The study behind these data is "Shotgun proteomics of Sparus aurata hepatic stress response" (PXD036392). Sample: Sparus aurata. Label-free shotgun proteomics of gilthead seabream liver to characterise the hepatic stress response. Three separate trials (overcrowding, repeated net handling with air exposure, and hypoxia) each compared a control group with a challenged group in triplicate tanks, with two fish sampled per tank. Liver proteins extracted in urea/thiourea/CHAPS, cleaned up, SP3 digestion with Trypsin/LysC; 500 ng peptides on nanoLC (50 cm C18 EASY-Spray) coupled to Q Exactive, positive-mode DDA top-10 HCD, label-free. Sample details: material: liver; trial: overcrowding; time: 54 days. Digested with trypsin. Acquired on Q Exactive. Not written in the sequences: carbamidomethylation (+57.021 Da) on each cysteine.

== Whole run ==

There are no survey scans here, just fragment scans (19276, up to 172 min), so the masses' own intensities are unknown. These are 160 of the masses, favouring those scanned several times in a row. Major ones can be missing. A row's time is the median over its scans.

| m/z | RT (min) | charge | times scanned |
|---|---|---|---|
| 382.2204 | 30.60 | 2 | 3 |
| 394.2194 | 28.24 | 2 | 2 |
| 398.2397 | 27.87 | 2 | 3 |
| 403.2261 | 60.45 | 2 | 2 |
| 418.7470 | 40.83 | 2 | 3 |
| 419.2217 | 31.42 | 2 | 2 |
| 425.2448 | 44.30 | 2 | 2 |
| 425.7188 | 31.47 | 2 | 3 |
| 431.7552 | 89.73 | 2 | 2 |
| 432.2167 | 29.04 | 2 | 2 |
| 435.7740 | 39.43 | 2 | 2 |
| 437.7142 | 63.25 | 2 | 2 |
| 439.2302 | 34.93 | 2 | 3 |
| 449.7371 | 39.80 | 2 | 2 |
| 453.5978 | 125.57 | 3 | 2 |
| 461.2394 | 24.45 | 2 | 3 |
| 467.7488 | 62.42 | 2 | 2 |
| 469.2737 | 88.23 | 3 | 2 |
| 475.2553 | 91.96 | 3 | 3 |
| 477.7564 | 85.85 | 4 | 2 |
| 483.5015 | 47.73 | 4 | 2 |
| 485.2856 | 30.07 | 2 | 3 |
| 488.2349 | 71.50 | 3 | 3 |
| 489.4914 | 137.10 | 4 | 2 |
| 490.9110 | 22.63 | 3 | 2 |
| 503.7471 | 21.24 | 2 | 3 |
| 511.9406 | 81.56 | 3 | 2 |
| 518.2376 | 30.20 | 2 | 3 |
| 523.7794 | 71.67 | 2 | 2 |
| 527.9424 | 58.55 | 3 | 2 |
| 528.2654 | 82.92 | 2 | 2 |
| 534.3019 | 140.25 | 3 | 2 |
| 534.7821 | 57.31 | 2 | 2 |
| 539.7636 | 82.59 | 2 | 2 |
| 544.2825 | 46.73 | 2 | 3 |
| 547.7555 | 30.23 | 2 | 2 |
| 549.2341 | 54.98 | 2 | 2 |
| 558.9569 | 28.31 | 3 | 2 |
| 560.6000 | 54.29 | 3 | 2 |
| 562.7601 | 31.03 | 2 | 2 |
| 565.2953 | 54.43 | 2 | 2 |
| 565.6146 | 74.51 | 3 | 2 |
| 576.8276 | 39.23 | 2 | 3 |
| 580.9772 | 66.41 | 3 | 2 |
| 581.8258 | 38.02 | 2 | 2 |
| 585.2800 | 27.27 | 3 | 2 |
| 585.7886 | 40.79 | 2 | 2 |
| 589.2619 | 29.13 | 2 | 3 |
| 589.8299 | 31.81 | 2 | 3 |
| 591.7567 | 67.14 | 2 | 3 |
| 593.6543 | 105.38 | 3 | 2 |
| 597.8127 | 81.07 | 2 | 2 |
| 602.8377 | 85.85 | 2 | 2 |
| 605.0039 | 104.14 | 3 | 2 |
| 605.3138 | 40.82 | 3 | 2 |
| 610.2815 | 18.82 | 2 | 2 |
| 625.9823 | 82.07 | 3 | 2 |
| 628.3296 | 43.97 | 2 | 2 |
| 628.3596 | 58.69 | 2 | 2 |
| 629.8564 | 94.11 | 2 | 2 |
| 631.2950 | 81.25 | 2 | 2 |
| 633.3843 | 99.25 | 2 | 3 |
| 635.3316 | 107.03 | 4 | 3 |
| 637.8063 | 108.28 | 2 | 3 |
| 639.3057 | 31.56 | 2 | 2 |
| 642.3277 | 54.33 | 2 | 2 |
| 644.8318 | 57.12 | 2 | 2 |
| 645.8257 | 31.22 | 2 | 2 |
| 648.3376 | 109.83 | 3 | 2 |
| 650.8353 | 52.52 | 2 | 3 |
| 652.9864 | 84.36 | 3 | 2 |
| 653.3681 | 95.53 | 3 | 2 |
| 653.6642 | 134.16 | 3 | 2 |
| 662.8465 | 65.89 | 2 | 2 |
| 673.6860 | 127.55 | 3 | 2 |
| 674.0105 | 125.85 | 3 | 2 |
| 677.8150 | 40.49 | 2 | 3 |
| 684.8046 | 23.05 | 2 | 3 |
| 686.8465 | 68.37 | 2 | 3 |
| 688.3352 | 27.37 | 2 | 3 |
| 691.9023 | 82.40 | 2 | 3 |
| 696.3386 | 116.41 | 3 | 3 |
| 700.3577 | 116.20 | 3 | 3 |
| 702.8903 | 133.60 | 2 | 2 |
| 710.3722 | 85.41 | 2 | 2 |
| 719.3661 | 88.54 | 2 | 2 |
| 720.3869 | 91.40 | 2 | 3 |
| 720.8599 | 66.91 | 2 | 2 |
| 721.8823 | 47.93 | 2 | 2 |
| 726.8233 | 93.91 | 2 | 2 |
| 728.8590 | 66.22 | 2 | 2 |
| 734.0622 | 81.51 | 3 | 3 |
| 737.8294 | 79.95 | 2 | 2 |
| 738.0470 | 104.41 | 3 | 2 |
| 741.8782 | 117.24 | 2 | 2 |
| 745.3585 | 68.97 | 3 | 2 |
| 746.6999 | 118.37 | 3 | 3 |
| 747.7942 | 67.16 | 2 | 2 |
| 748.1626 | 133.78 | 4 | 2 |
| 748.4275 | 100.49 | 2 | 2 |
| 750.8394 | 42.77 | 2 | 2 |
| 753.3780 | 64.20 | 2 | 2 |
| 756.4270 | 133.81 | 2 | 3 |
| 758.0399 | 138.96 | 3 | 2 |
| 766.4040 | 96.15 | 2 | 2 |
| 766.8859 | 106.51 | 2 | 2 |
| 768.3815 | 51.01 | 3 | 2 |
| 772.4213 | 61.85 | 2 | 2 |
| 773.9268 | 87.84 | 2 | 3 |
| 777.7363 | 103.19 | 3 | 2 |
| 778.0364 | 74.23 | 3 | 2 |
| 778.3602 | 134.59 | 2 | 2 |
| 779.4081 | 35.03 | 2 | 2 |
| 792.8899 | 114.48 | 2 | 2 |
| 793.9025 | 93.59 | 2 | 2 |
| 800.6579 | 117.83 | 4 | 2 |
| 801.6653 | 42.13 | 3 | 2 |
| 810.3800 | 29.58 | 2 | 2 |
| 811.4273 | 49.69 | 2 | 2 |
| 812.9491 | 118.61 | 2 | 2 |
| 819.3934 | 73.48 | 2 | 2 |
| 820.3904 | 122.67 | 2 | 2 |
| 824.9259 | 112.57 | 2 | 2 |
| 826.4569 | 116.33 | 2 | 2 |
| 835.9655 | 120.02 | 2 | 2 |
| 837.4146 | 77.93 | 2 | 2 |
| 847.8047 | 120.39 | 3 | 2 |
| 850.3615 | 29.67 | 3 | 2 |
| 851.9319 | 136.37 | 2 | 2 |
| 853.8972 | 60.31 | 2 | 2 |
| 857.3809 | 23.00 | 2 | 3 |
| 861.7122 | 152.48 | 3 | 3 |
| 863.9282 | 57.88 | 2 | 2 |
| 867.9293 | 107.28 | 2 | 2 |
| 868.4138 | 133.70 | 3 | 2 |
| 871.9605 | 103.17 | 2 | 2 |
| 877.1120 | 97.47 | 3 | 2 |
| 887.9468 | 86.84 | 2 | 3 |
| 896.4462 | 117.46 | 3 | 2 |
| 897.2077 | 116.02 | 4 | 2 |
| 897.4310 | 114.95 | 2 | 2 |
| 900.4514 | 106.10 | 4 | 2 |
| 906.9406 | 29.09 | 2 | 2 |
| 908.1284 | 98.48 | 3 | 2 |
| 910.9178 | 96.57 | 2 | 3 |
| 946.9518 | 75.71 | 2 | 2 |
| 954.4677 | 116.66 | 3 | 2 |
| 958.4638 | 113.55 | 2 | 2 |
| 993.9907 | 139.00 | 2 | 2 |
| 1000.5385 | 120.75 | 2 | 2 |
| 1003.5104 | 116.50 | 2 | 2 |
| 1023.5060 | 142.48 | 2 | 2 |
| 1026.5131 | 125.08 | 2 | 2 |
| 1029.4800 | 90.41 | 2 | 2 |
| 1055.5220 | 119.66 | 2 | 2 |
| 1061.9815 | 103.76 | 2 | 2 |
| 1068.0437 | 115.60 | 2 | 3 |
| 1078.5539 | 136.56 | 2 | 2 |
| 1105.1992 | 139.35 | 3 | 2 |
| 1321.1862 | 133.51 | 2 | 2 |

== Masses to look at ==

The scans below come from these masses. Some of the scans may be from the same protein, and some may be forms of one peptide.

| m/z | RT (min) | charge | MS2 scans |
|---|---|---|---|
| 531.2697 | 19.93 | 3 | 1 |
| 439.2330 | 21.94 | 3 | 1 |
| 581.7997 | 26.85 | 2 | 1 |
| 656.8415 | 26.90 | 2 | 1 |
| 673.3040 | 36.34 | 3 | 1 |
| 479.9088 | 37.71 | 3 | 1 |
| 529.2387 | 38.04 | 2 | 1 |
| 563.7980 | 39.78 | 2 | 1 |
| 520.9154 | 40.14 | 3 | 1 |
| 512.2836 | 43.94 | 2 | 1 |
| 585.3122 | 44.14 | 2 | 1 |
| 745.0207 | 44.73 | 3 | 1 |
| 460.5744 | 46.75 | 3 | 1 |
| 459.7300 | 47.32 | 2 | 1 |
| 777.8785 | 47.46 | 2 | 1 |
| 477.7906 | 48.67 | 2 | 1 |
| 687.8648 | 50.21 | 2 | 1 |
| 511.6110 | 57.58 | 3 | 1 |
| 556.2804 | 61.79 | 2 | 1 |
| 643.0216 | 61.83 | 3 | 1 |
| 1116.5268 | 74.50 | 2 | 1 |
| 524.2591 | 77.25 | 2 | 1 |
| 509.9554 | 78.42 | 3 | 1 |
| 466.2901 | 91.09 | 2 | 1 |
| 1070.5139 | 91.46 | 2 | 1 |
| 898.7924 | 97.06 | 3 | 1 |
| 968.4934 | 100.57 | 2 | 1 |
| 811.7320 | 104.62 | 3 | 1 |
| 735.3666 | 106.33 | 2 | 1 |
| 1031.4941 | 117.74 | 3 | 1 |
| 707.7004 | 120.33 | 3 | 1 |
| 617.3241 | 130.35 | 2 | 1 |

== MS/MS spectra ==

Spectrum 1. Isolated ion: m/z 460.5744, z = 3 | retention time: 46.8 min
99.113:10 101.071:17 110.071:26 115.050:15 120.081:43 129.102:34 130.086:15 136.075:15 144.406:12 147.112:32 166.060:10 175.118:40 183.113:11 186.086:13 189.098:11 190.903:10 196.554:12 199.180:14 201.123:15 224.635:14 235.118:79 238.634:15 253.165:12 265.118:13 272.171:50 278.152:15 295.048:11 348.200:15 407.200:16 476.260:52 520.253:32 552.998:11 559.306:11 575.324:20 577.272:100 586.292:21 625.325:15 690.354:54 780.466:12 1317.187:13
Peak annotations: y1 +K 147.112, y2 +M 278.152, y5 +GGQ 520.253, y6 +G 577.272, b2 +PH 235.118, b3 +I 348.200, b4 +Q 476.260, b4++ 238.634, b5 +V 575.324, b6 +D 690.354, y1-H2O 129.102, y1-NH3 130.086, int(GG) 115.050, int(GQ) 186.086, imm Q 101.071, imm H 110.071
Interpretation: PHIQVDIGGGQMK [very strong, 99%]
Protein: Endoplasmic reticulum chaperone BIP (HSPA5, A0A671V0X6)

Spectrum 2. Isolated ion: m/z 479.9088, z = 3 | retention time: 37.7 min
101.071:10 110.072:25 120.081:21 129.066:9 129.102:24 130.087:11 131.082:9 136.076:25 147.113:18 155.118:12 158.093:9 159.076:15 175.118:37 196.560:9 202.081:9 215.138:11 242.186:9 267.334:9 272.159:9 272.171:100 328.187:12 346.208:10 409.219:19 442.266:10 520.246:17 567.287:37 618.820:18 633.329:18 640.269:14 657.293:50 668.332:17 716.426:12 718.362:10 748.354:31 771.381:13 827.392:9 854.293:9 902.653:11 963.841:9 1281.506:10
Peak annotations: y1 +R 175.118, y3 +SF 409.219, y5 +SA 567.287, y6 +T 668.332, y11++ 618.820, b2 +SN 202.081, b6 657.293, y1-NH3 158.093, b6-NH3 640.269, imm F 120.081
Interpretation: SNSRPDLTSASFR [very strong, 99%]
Protein: Desmoplakin (DSP, A0A671Y523)

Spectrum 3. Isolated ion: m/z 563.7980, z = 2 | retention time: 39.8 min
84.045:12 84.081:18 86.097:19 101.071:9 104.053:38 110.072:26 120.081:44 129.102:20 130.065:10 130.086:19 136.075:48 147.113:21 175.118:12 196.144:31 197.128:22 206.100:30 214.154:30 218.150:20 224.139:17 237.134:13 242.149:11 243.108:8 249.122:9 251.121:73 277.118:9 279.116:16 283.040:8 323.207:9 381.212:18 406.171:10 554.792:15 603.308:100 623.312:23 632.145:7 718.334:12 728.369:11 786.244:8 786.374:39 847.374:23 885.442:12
Peak annotations: y1 +K 147.113, y2 +A 218.150, y3 +Y 381.212, y5 +NQ 623.312, y6 +Y 786.374, y7 +V 885.442, b2 +QL 242.149, y1-H2O 129.102, y1-NH3 130.086, b2-H2O 224.139, b3-H2O 323.207, b6-H2O 728.369, a1 101.071, a2 214.154, precursor-H2O++ 554.792, int(YNQ) 406.171, imm Q-NH3 84.045, imm K-NH3 84.081, imm L/I 86.097, imm Y 136.075
Interpretation: QLVYNQYAK [very strong, 99%]
Protein: Interferon-induced protein with tetratricopeptide repeats 1-like (LOC115590993, A0A671URK2)

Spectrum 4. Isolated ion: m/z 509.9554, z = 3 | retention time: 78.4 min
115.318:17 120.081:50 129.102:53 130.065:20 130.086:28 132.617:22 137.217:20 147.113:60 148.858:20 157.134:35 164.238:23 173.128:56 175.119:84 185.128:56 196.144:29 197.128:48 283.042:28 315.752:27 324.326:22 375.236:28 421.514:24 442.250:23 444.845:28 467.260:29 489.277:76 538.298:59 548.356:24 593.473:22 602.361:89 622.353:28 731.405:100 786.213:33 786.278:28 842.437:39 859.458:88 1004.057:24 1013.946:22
Peak annotations: y1 +R 175.119, y3 +TV 375.236, y4 +N 489.277, y5 +L 602.361, y6 +E 731.405, y7 +Q 859.458, b2 +LA 185.128, y7-NH3 842.437, b7-H2O 538.298, a2 157.134
Interpretation: LAAAGATIQELNTVR [very strong, 99%]
Protein: Glycerate kinase (GLYCTK, A0A671W8V3)

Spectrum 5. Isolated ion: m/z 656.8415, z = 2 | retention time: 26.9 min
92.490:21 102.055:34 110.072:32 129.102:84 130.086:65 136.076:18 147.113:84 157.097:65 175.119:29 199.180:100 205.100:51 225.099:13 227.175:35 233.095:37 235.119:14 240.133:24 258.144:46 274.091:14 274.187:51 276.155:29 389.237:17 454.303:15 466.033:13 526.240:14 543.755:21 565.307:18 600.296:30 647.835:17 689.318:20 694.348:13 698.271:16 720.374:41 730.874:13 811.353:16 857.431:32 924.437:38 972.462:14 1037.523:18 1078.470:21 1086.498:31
Peak annotations: y1 +K 147.113, y2 +E 276.155, y3 +I 389.237, y6 +TTE 720.374, y7 +H 857.431, y8 +D 972.462, y9 +N 1086.498, y9++ 543.755, y10++ +L 600.296, b2 +LL 227.175, b6 694.348, b8 +TE 924.437, b9 +I 1037.523, y1-H2O 129.102, y1-NH3 130.086, y2-H2O 258.144, a2 199.180, precursor-H2O++ 647.835, imm E 102.055, imm H 110.072
Interpretation: LLNDHTTEIEK [very strong, 99%]
Protein: Desmoplakin (DSP, A0A671Y523)

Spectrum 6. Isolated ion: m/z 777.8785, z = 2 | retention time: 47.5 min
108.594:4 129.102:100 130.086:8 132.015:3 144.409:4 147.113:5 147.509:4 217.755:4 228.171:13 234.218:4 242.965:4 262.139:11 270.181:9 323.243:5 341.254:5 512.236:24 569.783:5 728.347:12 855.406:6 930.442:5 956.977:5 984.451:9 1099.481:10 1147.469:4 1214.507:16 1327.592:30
Peak annotations: y1 +K 147.113, y2 +D 262.139, y4 +SY 512.236, y7 +TEI 855.406, y8 +E 984.451, y9 +D 1099.481, y10 +D 1214.507, y11 +L 1327.592, y12++ +K 728.347, b2 +VK 228.171, b3 +L 341.254, b8 930.442, y1-H2O 129.102, y1-NH3 130.086, b3-H2O 323.243
Interpretation: VKLDDETEISYDK [very strong, 99%]
Protein: Apoptosis-inducing factor 1, mitochondrial (AIFM1, A0A671W916)

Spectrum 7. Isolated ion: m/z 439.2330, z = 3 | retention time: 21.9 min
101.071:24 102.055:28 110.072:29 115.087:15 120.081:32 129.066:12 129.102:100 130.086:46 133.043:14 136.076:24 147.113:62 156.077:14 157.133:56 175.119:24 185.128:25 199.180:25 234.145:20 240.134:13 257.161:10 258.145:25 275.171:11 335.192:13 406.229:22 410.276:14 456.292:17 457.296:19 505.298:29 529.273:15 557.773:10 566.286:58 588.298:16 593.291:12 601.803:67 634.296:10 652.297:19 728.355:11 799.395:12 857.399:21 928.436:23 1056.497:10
Peak annotations: y1 +K 147.113, y2 +Q 275.171, y9++ 566.286, y10++ +A 601.803, b2 +LA 185.128, y1-H2O 129.102, y1-NH3 130.086, y2-H2O 257.161, y2-NH3 258.145, y9-NH3++ 557.773, y10-NH3++ 593.291, a2 157.133, imm Q 101.071, imm E 102.055
Interpretation: LAALREEEEQK [strong, 90%]
Protein: Zinc-binding protein A33-like (LOC115596386, A0A671WFU4)

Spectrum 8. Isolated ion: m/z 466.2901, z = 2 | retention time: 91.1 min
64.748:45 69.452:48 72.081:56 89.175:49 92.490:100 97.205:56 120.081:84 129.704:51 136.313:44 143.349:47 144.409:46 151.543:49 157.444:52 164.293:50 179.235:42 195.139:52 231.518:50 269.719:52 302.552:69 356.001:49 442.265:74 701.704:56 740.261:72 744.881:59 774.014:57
Peak annotations: none made
Interpretation: no confident match

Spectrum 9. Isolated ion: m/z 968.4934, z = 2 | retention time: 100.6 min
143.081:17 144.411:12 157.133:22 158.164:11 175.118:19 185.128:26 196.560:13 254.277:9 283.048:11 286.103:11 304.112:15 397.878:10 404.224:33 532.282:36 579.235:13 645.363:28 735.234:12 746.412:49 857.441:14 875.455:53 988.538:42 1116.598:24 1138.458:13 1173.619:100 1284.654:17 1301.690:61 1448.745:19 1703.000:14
Peak annotations: y1 +R 175.118, y3 +TQ 404.224, y4 +Q 532.282, y5 +L 645.363, y6 +T 746.412, y7 +E 875.455, y8 +I 988.538, y9 +Q 1116.598, y10 +G 1173.619, y12 +FQ 1448.745, b2 +AL 185.128, y7-H2O 857.441, y11-NH3 1284.654, a2 157.133, int(TDS-H2O) 286.103, int(TDS) 304.112
Interpretation: ALTDSFQGQIETLQTQR [very strong, 99%]
Protein: C-type lectin domain family 4 member M-like (LOC115566268, A0A671U6R0)

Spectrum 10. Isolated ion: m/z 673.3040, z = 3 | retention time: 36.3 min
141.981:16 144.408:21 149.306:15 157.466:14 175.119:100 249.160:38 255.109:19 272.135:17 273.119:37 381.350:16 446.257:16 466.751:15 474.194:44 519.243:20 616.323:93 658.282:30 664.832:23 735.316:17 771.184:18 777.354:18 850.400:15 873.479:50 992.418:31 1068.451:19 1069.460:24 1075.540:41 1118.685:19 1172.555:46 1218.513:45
Peak annotations: y4 519.243, y6 +SE 735.316, y9 +GAE 992.418, y11 +PE 1218.513, y12++ +P 658.282, a2 249.160, int(GSAG) 273.119
Interpretation: LYGSAGGPPPEGAESEQDEK [strong, 90%]
Protein: Endoplasmic reticulum chaperone BIP (HSPA5, A0A671V0X6)

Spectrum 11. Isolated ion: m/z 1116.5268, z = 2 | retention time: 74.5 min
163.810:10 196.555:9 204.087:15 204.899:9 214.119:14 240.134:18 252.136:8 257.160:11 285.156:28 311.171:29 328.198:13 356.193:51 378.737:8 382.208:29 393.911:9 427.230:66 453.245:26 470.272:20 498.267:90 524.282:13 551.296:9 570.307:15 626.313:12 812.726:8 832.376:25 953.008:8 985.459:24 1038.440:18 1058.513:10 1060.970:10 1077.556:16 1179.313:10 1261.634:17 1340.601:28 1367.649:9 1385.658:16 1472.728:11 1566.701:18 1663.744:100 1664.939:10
Peak annotations: y5 626.313, y8 +PFD 985.459, y11 +PEE 1340.601, y13 +PE 1566.701, y14 +P 1663.744, y14++ 832.376, b3 +AAA 214.119, b4 +A 285.156, b5 +A 356.193, b6 +A 427.230, b7 +A 498.267, b8-H2O 551.296, a4 257.160, a5 328.198, a7 470.272, int(AAP) 240.134, int(AAAP) 311.171
Interpretation: AAAAAAAAPPEPEEPFDNTTYK [strong, 90%]
Protein: NADH:ubiquinone oxidoreductase subunit V3 (LOC115587989, A0A671TPW3)

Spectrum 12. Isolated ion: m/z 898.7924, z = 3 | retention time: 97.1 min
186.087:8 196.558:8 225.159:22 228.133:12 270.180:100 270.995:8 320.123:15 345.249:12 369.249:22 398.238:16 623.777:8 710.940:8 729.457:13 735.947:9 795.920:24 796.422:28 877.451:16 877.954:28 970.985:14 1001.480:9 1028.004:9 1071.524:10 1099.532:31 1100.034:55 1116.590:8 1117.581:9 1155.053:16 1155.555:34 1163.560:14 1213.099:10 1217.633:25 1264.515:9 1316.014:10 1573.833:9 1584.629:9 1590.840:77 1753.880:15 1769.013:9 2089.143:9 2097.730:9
Peak annotations: y3 +VVK 345.249, y6 +RVE 729.457, y9 +EEE 1116.590, y10 +T 1217.633, y13 +PYL 1590.840, y13++ 795.920, y14++ +Y 877.451, y19++ 1099.532, y20++ +Q 1163.560, y21++ +V 1213.099, b3 +GLV 270.180, b4 +V 369.249, y20-NH3++ 1155.053, int(QG) 186.087, int(VQ) 228.133, y13++ isotope 796.422, y14++ isotope 877.954, y19++ isotope 1100.034, y20-NH3++ isotope 1155.555
Interpretation: GLVVQGSNGEYPYLTEEERVEVVK [strong, 90%]
Protein: 4-hydroxy-2-oxoglutarate aldolase, mitochondrial (HOGA1, A0A671WT36)

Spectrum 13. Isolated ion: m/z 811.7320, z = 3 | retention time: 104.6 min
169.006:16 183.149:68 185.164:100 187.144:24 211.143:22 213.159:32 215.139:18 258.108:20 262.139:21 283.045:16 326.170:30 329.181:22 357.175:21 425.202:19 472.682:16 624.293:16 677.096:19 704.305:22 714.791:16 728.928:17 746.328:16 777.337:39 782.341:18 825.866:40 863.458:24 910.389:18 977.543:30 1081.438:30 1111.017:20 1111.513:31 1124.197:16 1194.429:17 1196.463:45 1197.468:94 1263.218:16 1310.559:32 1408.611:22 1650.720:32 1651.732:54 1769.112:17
Peak annotations: y2 +DK 262.139, y3 +Y 425.202, y5 +AQ 624.293, y12++ 777.337, y13 +P 1650.720, y13++ 825.866, y19++ 1111.017, b2 +VI 213.159, a2 185.164, int(AEG) 258.108, int(AEGV) 357.175, y19++ isotope 1111.513, y13 isotope 1651.732
Interpretation: VIAEGVITPHEYEEEIAQYDK [strong, 90%]
Protein: 2-oxoglutarate dehydrogenase complex component E1 (ogdh, A0A671YPJ8)

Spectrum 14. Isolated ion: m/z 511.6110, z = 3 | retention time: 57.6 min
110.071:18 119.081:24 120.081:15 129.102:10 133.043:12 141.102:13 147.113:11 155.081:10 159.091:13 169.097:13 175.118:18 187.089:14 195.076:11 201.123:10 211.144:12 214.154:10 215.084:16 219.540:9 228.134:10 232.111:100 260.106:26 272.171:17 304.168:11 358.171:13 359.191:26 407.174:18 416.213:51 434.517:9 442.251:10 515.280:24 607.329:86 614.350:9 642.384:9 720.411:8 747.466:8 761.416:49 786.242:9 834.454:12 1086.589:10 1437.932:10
Peak annotations: y1 +R 175.118, y2 +P 272.171, y5 +PTH 607.329, y5++ 304.168, y6 +I 720.411, y7 +N 834.454, b3 +TQQ 358.171, imm H 110.071
Interpretation: TQQIDINIPTHPR [very strong, 99%]
Protein: Plexin b2a, tandem duplicate 1 (PLXNB2, A0A671Y1Q8)

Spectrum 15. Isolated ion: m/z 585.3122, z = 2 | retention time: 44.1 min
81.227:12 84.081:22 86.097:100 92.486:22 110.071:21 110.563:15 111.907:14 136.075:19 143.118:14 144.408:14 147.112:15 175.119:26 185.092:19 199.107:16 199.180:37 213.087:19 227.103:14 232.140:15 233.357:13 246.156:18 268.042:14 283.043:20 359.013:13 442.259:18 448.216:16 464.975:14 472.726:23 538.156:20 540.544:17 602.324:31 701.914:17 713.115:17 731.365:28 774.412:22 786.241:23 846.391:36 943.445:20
Peak annotations: y1 +R 175.119, y2 +A 246.156, y6 602.324, y7 +E 731.365, y8 +D 846.391, y9 +P 943.445, a2 199.180, imm L/I 86.097
Interpretation: IIPDEGAVEAR [very strong, 99%]
Protein: Coiled-coil domain containing 124 (CCDC124, A0A671UEC0)

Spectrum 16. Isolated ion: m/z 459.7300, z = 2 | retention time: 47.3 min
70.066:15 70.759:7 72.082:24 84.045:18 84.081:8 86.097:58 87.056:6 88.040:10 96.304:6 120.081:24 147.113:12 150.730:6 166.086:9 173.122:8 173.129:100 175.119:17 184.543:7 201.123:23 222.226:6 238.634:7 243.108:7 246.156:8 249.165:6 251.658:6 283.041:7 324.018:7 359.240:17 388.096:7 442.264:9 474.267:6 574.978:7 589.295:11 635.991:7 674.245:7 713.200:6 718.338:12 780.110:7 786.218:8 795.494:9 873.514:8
Peak annotations: y1 +R 175.119, y2 +A 246.156, y3 +L 359.240, y4 +D 474.267, y5 +D 589.295, y6 +E 718.338, b2 +SL 201.123, a2 173.129, imm E-H2O 84.045, imm L/I 86.097, imm D 88.040
Interpretation: SLEDDLAR [very strong, 99%]
Protein: Desmoplakin (DSP, A0A671Y523)

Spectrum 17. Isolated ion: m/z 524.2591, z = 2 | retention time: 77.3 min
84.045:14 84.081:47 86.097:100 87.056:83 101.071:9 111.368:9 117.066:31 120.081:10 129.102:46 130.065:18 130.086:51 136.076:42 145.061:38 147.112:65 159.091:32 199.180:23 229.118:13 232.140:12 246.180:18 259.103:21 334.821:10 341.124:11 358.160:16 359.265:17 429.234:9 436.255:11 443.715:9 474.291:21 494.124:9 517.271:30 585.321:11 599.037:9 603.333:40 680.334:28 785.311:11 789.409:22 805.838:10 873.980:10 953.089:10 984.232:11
Peak annotations: y1 +K 147.112, y2 +V 246.180, y3 +L 359.265, y4 +D 474.291, y5 +E 603.333, y6 +W 789.409, b2 +SG 145.061, b3 +N 259.103, y1-H2O 129.102, y1-NH3 130.086, y5-H2O 585.321, y7-NH3++ 443.715, b7-NH3 785.311, a2 117.066, int(DL) 229.118, int(EDL) 358.160, imm E-H2O 84.045, imm K-NH3 84.081, imm L/I 86.097, imm N 87.056, imm W 159.091
Interpretation: SGNWEDLVK [very strong, 99%]
Protein: Clathrin heavy chain (cltca, A0A671V0B5)

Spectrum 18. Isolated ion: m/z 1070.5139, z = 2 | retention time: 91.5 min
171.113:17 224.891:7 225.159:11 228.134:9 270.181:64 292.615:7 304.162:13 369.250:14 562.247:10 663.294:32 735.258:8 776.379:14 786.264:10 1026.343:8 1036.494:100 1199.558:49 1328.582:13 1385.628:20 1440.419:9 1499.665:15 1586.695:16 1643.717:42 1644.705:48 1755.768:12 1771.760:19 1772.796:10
Against scan 12, the neutral mass is about 554.34 Da lighter. Recurring here: scan 12's b3 and b4. Shifted by that mass: that scan's y9 to 562.247 (y4 here), y10 to 663.294 (y5 here), y13 to 1036.494 (y8 here).
Peak annotations: y2 +ER 304.162, y4 +EE 562.247, y5 +T 663.294, y6 +L 776.379, y8 +PY 1036.494, y9 +Y 1199.558, y11 +GE 1385.628, y12 +N 1499.665, y13 +S 1586.695, y14 +G 1643.717, b2 +GL 171.113, b3 +V 270.181, b4 +V 369.250, int(VQ) 228.134
Interpretation: GLVVQGSNGEYPYLTEEER [very strong, 99%]
Protein: 4-hydroxy-2-oxoglutarate aldolase, mitochondrial (HOGA1, A0A671WT36)

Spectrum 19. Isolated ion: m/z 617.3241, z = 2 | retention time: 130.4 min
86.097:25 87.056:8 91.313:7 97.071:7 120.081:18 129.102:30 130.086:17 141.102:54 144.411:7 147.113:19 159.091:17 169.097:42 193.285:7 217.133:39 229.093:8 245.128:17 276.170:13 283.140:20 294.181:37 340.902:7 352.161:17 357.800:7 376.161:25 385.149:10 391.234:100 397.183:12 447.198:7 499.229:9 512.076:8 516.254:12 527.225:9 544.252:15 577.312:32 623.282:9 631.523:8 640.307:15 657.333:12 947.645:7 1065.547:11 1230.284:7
Peak annotations: none made
Interpretation: unassigned

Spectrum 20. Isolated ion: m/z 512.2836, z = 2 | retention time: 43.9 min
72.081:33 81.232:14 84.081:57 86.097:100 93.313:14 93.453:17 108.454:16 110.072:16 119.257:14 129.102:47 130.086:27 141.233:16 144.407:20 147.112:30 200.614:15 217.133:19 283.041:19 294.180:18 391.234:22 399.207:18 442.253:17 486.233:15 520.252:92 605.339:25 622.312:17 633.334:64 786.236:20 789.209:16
Peak annotations: y1 +K 147.112, y2 +F 294.180, y3 +P 391.234, b4 520.252, b5 +I 633.334, y1-H2O 129.102, y1-NH3 130.086, a5 605.339, imm K-NH3 84.081, imm L/I 86.097
Interpretation: RYAEIPFK [very strong, 98%]
Protein: 4-hydroxy-2-oxoglutarate aldolase, mitochondrial (HOGA1, A0A671WT36)

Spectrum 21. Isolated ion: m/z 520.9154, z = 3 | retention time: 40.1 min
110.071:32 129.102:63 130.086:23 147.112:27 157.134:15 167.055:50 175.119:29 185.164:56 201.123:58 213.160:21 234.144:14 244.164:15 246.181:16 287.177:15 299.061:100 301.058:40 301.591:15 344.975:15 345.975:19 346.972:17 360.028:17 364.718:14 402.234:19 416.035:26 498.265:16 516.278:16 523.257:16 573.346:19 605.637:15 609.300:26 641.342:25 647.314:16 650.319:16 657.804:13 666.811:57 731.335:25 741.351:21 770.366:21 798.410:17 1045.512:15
Peak annotations: y1 +R 175.119, y4 +RLE 573.346, y4++ 287.177, y8 1045.512, y8++ 523.257, y10++ +AT 609.300, y11++ +D 666.811, y12++ +E 731.335, y11-H2O++ 657.804, a2 201.123
Interpretation: VEDATPMEDRLER [very strong, 99%]
Protein: Prolyl endopeptidase (PREP, A0A671WEK2)
Another precursor seems to contribute: RPISADSAIMNPASK/3 at m/z 519.94, with y1 147.112, y2 234.144, y4 402.234, y5 516.278, y6 647.314, b8 798.410

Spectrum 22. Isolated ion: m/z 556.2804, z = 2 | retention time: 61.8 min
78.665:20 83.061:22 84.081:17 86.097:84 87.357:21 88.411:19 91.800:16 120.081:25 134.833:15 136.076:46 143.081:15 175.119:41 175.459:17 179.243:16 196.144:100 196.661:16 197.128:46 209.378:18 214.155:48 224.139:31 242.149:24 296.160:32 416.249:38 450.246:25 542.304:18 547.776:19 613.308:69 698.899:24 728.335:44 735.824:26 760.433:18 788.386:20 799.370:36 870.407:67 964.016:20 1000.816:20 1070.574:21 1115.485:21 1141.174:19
Peak annotations: y1 +R 175.119, y3 +FQ 450.246, y4 +Y 613.308, y5 +D 728.335, y6 +A 799.370, y7 +A 870.407, b2 +QL 242.149, b2-H2O 224.139, b3-NH3 296.160, a2 214.155, int(AA) 143.081, imm L/I 86.097, imm F 120.081, imm Y 136.076
Interpretation: QLAADYFQR [very strong, 99%]
Protein: Interferon-induced protein with tetratricopeptide repeats 1-like (LOC115590993, A0A671URK2)

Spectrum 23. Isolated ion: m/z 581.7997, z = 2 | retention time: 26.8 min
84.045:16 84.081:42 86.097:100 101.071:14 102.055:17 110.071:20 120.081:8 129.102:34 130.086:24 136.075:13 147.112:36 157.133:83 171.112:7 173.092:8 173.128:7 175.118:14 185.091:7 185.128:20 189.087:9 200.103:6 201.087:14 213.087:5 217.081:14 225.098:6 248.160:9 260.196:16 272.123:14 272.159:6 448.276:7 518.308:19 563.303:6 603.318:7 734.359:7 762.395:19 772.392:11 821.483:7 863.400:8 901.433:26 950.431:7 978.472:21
Peak annotations: y1 +K 147.112, y2 +T 248.160, y4 +SI 448.276, y5 +D 563.303, y7 +AQ 762.395, y9 +SE 978.472, b2 +AI 185.128, b3 +S 272.159, y1-H2O 129.102, y1-NH3 130.086, a2 157.133, int(EA-CO) 173.092, int(SE-CO) 189.087, int(AQ) 200.103, int(EA) 201.087, int(SE) 217.081, imm E-H2O 84.045, imm K-NH3 84.081, imm L/I 86.097, imm Q 101.071, imm E 102.055
Interpretation: AISEAQDSITK [very strong, 99%]
Protein: Zinc finger CCCH domain-containing protein 14 (zc3h14, A0A671V9Q2)

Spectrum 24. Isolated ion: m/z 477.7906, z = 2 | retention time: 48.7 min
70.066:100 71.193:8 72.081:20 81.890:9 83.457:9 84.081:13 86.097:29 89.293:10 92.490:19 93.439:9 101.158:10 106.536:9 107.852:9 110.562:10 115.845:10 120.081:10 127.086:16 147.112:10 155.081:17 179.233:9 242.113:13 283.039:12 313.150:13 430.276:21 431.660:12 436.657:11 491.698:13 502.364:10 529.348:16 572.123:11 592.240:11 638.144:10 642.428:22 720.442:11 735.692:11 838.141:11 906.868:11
Peak annotations: y4 430.276, y5 +V 529.348, y6 +L 642.428, b2 +PG 155.081, b3 +S 242.113, b4 +A 313.150, a2 127.086, imm P 70.066, imm V 72.081, imm L/I 86.097
Interpretation: PGSALVLAAR [very strong, 99%]
Protein: Sepiapterin reductase (SPR, A0A671YBV4)

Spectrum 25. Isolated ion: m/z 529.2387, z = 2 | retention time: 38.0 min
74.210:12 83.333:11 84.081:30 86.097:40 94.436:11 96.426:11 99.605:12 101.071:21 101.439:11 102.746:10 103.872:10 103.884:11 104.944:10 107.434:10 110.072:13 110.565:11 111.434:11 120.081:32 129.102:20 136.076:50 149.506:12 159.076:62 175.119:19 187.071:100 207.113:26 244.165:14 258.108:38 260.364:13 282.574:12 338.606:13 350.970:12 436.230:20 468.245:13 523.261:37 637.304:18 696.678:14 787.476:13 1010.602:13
Peak annotations: y1 +R 175.119, y4 +FGG 436.230, y5 +S 523.261, y6 +N 637.304, b2 +DA 187.071, b3 +A 258.108, a2 159.076, imm F 120.081, imm Y 136.076
Interpretation: DAAYNSFGGR [very strong, 99%]
Protein: RNA helicase (LOC115587515, A0A671TVN7)

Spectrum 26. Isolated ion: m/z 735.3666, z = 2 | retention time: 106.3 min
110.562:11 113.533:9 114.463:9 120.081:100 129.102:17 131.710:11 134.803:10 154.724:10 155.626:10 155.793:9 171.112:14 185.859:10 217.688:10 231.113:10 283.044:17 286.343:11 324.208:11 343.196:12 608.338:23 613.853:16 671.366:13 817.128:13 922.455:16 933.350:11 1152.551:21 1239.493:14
Peak annotations: y5 608.338, y8 +DAQ 922.455, y10 +TE 1152.551, b2 +LG 171.112, y1-H2O 129.102, imm F 120.081
Interpretation: LGFTEDAQSLFNK [strong, 90%]
Protein: Interferon-induced protein with tetratricopeptide repeats 1-like (LOC115590993, A0A671URK2) (or a close relative)

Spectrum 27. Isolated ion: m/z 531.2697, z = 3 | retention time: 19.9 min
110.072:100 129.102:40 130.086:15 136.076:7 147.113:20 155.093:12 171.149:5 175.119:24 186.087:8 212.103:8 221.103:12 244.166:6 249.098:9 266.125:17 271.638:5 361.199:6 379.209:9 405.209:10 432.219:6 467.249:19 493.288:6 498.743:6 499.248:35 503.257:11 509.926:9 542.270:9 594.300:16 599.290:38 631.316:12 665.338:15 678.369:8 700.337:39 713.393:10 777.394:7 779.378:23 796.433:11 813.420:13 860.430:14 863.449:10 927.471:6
Peak annotations: y1 +R 175.119, y3 +TE 405.209, y4 +H 542.270, y4++ 271.638, y5 +G 599.290, y6 +T 700.337, y7 +L 813.420, y8 +N 927.471, b2 +HQ 266.125, b3 +I 379.209, b5 +TN 594.300, b6 +A 665.338, b7 +N 779.378, b2-NH3 249.098, b3-H2O 361.199, int(NA) 186.087, imm H 110.072
Interpretation: HQITNANLTGHTER [very strong, 99%]
Protein: Ribosomal protein S6 kinase (RPS6KA4, A0A671U5U8)

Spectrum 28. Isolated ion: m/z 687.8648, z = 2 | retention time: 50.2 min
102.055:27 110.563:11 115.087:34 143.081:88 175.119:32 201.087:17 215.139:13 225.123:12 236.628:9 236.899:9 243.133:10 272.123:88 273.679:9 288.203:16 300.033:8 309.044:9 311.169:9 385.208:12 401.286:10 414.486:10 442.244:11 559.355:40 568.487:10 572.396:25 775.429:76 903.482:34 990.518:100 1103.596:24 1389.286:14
Peak annotations: y1 +R 175.119, y2 +I 288.203, y3 +I 401.286, y5 +GT 559.355, y7 +SQ[+0.9840] 775.429, y8 +Q 903.482, y9 +S 990.518, y10 +L 1103.596, b2 +AA 143.081, b3 +E 272.123, b4 +L 385.208, a2 115.087, int(AE) 201.087, int(TI) 215.139, int(EL-H2O) 225.123, int(EL) 243.133, imm E 102.055
Interpretation: AAELSQSQ[+0.9840]GTIIR [very strong, 98%]
Protein: Uncharacterized LOC115595801 (LOC115595801, A0A671WA99)

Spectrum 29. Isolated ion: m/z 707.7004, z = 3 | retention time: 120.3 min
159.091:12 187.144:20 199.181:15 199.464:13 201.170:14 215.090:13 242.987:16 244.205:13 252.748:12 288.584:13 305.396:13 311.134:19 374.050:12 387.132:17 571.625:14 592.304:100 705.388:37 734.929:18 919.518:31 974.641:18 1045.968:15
Peak annotations: y6 592.304, y7 +L 705.388, y9 +TL 919.518, b4-H2O 387.132
Interpretation: EGSMLLVEGNTATLLGTTSAR [weak, 60%]
Protein: dipeptidase E (si:dkey-69o16.5, A0A671V2F8), if the peptide is right

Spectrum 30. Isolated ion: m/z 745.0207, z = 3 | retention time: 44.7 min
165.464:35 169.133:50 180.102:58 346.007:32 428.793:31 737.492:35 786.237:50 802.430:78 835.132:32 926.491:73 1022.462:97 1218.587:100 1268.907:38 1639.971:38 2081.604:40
Peak annotations: y10 1022.462, y12 +PV 1218.587
Interpretation: AAAESSATQPTPVSGDSEALSEK [weak, 60%]
Protein: Kinectin 1 (KTN1, A0A671USX8), if the peptide is right

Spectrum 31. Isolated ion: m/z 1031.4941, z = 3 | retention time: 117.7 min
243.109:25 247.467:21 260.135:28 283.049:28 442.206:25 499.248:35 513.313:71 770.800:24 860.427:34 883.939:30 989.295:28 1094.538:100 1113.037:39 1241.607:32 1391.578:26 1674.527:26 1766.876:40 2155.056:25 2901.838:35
Peak annotations: y4 513.313, y7 +SME 860.427, y8++ +H 499.248, y9 +P 1094.538, y10 +F 1241.607, b3 +AGN 243.109, b5 +QA 442.206
Interpretation: AGNQAQADITLDEGPLEQFPHSMEPQLR [strong, 90%]
Protein: Ribosome assembly factor mrt4 (MRTO4, A0A671W5E1)

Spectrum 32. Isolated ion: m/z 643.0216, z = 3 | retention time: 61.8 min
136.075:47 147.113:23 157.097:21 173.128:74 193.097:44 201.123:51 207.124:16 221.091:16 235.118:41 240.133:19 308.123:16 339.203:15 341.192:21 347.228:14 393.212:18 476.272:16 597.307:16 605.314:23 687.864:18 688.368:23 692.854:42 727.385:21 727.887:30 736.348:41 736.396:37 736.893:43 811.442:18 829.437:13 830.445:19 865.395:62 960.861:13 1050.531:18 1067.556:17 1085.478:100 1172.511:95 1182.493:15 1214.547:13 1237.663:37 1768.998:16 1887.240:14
Peak annotations: y1 +K 147.113, y3 +HG 341.192, y5 +QQ 597.307, y7 +TL 811.442, y9 +QQ 1067.556, y11 +GI 1237.663, y12++ +H 687.864, y13++ +P 736.396, y15++ +SV 829.437, b2 +GV 157.097, y9-NH3 1050.531, y13-H2O++ 727.385, b4-H2O 339.203, y12++ isotope 688.368, y13-H2O++ isotope 727.887, y13++ isotope 736.893
Interpretation: GVISVPHGIQQTLQQHGK [very strong, 99%]
Protein: Glycerate kinase (GLYCTK, A0A671W8V3)

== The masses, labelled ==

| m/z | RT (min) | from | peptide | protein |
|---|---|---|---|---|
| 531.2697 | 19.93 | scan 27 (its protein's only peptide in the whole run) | HQITNANLTGHTER | RPS6KA4 (rests on one peptide) |
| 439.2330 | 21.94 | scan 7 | LAALREEEEQK | Zinc-binding protein A33-like (A0A671WFU4) |
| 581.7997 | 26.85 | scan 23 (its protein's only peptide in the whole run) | AISEAQDSITK | zc3h14 (rests on one peptide) |
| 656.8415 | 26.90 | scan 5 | LLNDHTTEIEK | DSP |
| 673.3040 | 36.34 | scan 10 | LYGSAGGPPPEGAESEQDEK | HSPA5 |
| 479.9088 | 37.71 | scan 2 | SNSRPDLTSASFR | DSP |
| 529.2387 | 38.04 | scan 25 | DAAYNSFGGR | RNA helicase (A0A671TVN7) |
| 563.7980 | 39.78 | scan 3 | QLVYNQYAK | Interferon-induced protein with tetratricopeptide repeats 1-like (A0A671URK2) |
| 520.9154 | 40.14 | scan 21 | VEDATPMEDRLER | PREP |
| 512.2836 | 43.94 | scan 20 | RYAEIPFK | HOGA1 |
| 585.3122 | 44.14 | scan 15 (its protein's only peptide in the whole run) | IIPDEGAVEAR | CCDC124 (rests on one peptide) |
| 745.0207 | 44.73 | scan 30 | AAAESSATQPTPVSGDSEALSEK (uncertain) | KTN1, if the peptide is right |
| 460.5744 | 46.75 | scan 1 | PHIQVDIGGGQMK | HSPA5 |
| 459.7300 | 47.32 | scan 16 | SLEDDLAR | DSP |
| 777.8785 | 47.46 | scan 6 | VKLDDETEISYDK | AIFM1 |
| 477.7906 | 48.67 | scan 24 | PGSALVLAAR | SPR |
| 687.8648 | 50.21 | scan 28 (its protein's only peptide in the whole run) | AAELSQSQ[+0.9840]GTIIR | Uncharacterized LOC115595801 (A0A671WA99) (rests on one peptide) |
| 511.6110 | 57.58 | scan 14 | TQQIDINIPTHPR | PLXNB2 |
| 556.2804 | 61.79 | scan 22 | QLAADYFQR | Interferon-induced protein with tetratricopeptide repeats 1-like (A0A671URK2) |
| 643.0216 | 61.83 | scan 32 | GVISVPHGIQQTLQQHGK | GLYCTK |
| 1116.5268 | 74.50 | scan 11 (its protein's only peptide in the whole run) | AAAAAAAAPPEPEEPFDNTTYK | NADH:ubiquinone oxidoreductase subunit V3 (A0A671TPW3) (rests on one peptide) |
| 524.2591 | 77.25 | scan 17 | SGNWEDLVK | cltca |
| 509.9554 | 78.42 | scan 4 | LAAAGATIQELNTVR | GLYCTK |
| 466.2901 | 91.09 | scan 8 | unassigned | - |
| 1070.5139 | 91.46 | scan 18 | GLVVQGSNGEYPYLTEEER | HOGA1 |
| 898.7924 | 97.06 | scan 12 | GLVVQGSNGEYPYLTEEERVEVVK | HOGA1 |
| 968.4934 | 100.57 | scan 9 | ALTDSFQGQIETLQTQR | C-type lectin domain family 4 member M-like (A0A671U6R0) |
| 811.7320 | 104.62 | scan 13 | VIAEGVITPHEYEEEIAQYDK | ogdh |
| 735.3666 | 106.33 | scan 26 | LGFTEDAQSLFNK | Interferon-induced protein with tetratricopeptide repeats 1-like (A0A671URK2) (or a close relative) |
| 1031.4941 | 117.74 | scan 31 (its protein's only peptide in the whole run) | AGNQAQADITLDEGPLEQFPHSMEPQLR | MRTO4 (rests on one peptide) |
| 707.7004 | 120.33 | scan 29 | EGSMLLVEGNTATLLGTTSAR (uncertain) | si:dkey-69o16.5, if the peptide is right |
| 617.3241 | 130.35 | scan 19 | unassigned | - |

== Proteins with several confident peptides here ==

- Scans 1 and 10: 2 peptides of Endoplasmic reticulum chaperone BIP (HSPA5, A0A671V0X6). These scans cover residues 132-144 and 640-659 of its 662 residues.
- Scans 2, 5 and 16: 3 peptides of Desmoplakin (DSP, A0A671Y523). These scans cover residues 17-29, 1065-1072 and 1540-1550 of its 2715 residues.
- Scans 3, 22 and 26: 3 peptides of Interferon-induced protein with tetratricopeptide repeats 1-like (LOC115590993, A0A671URK2). These scans cover residues 62-74, 156-164 and 367-375 of its 436 residues. 1 of the peptides could also come from a close relative.
- Scans 4 and 32: 2 peptides of Glycerate kinase (GLYCTK, A0A671W8V3). These scans cover residues 103-120 and 197-211 of its 524 residues.
- Scans 12, 18 and 20: 3 peptides of 4-hydroxy-2-oxoglutarate aldolase, mitochondrial (HOGA1, A0A671WT36). These scans cover residues 64-95 of its 328 residues.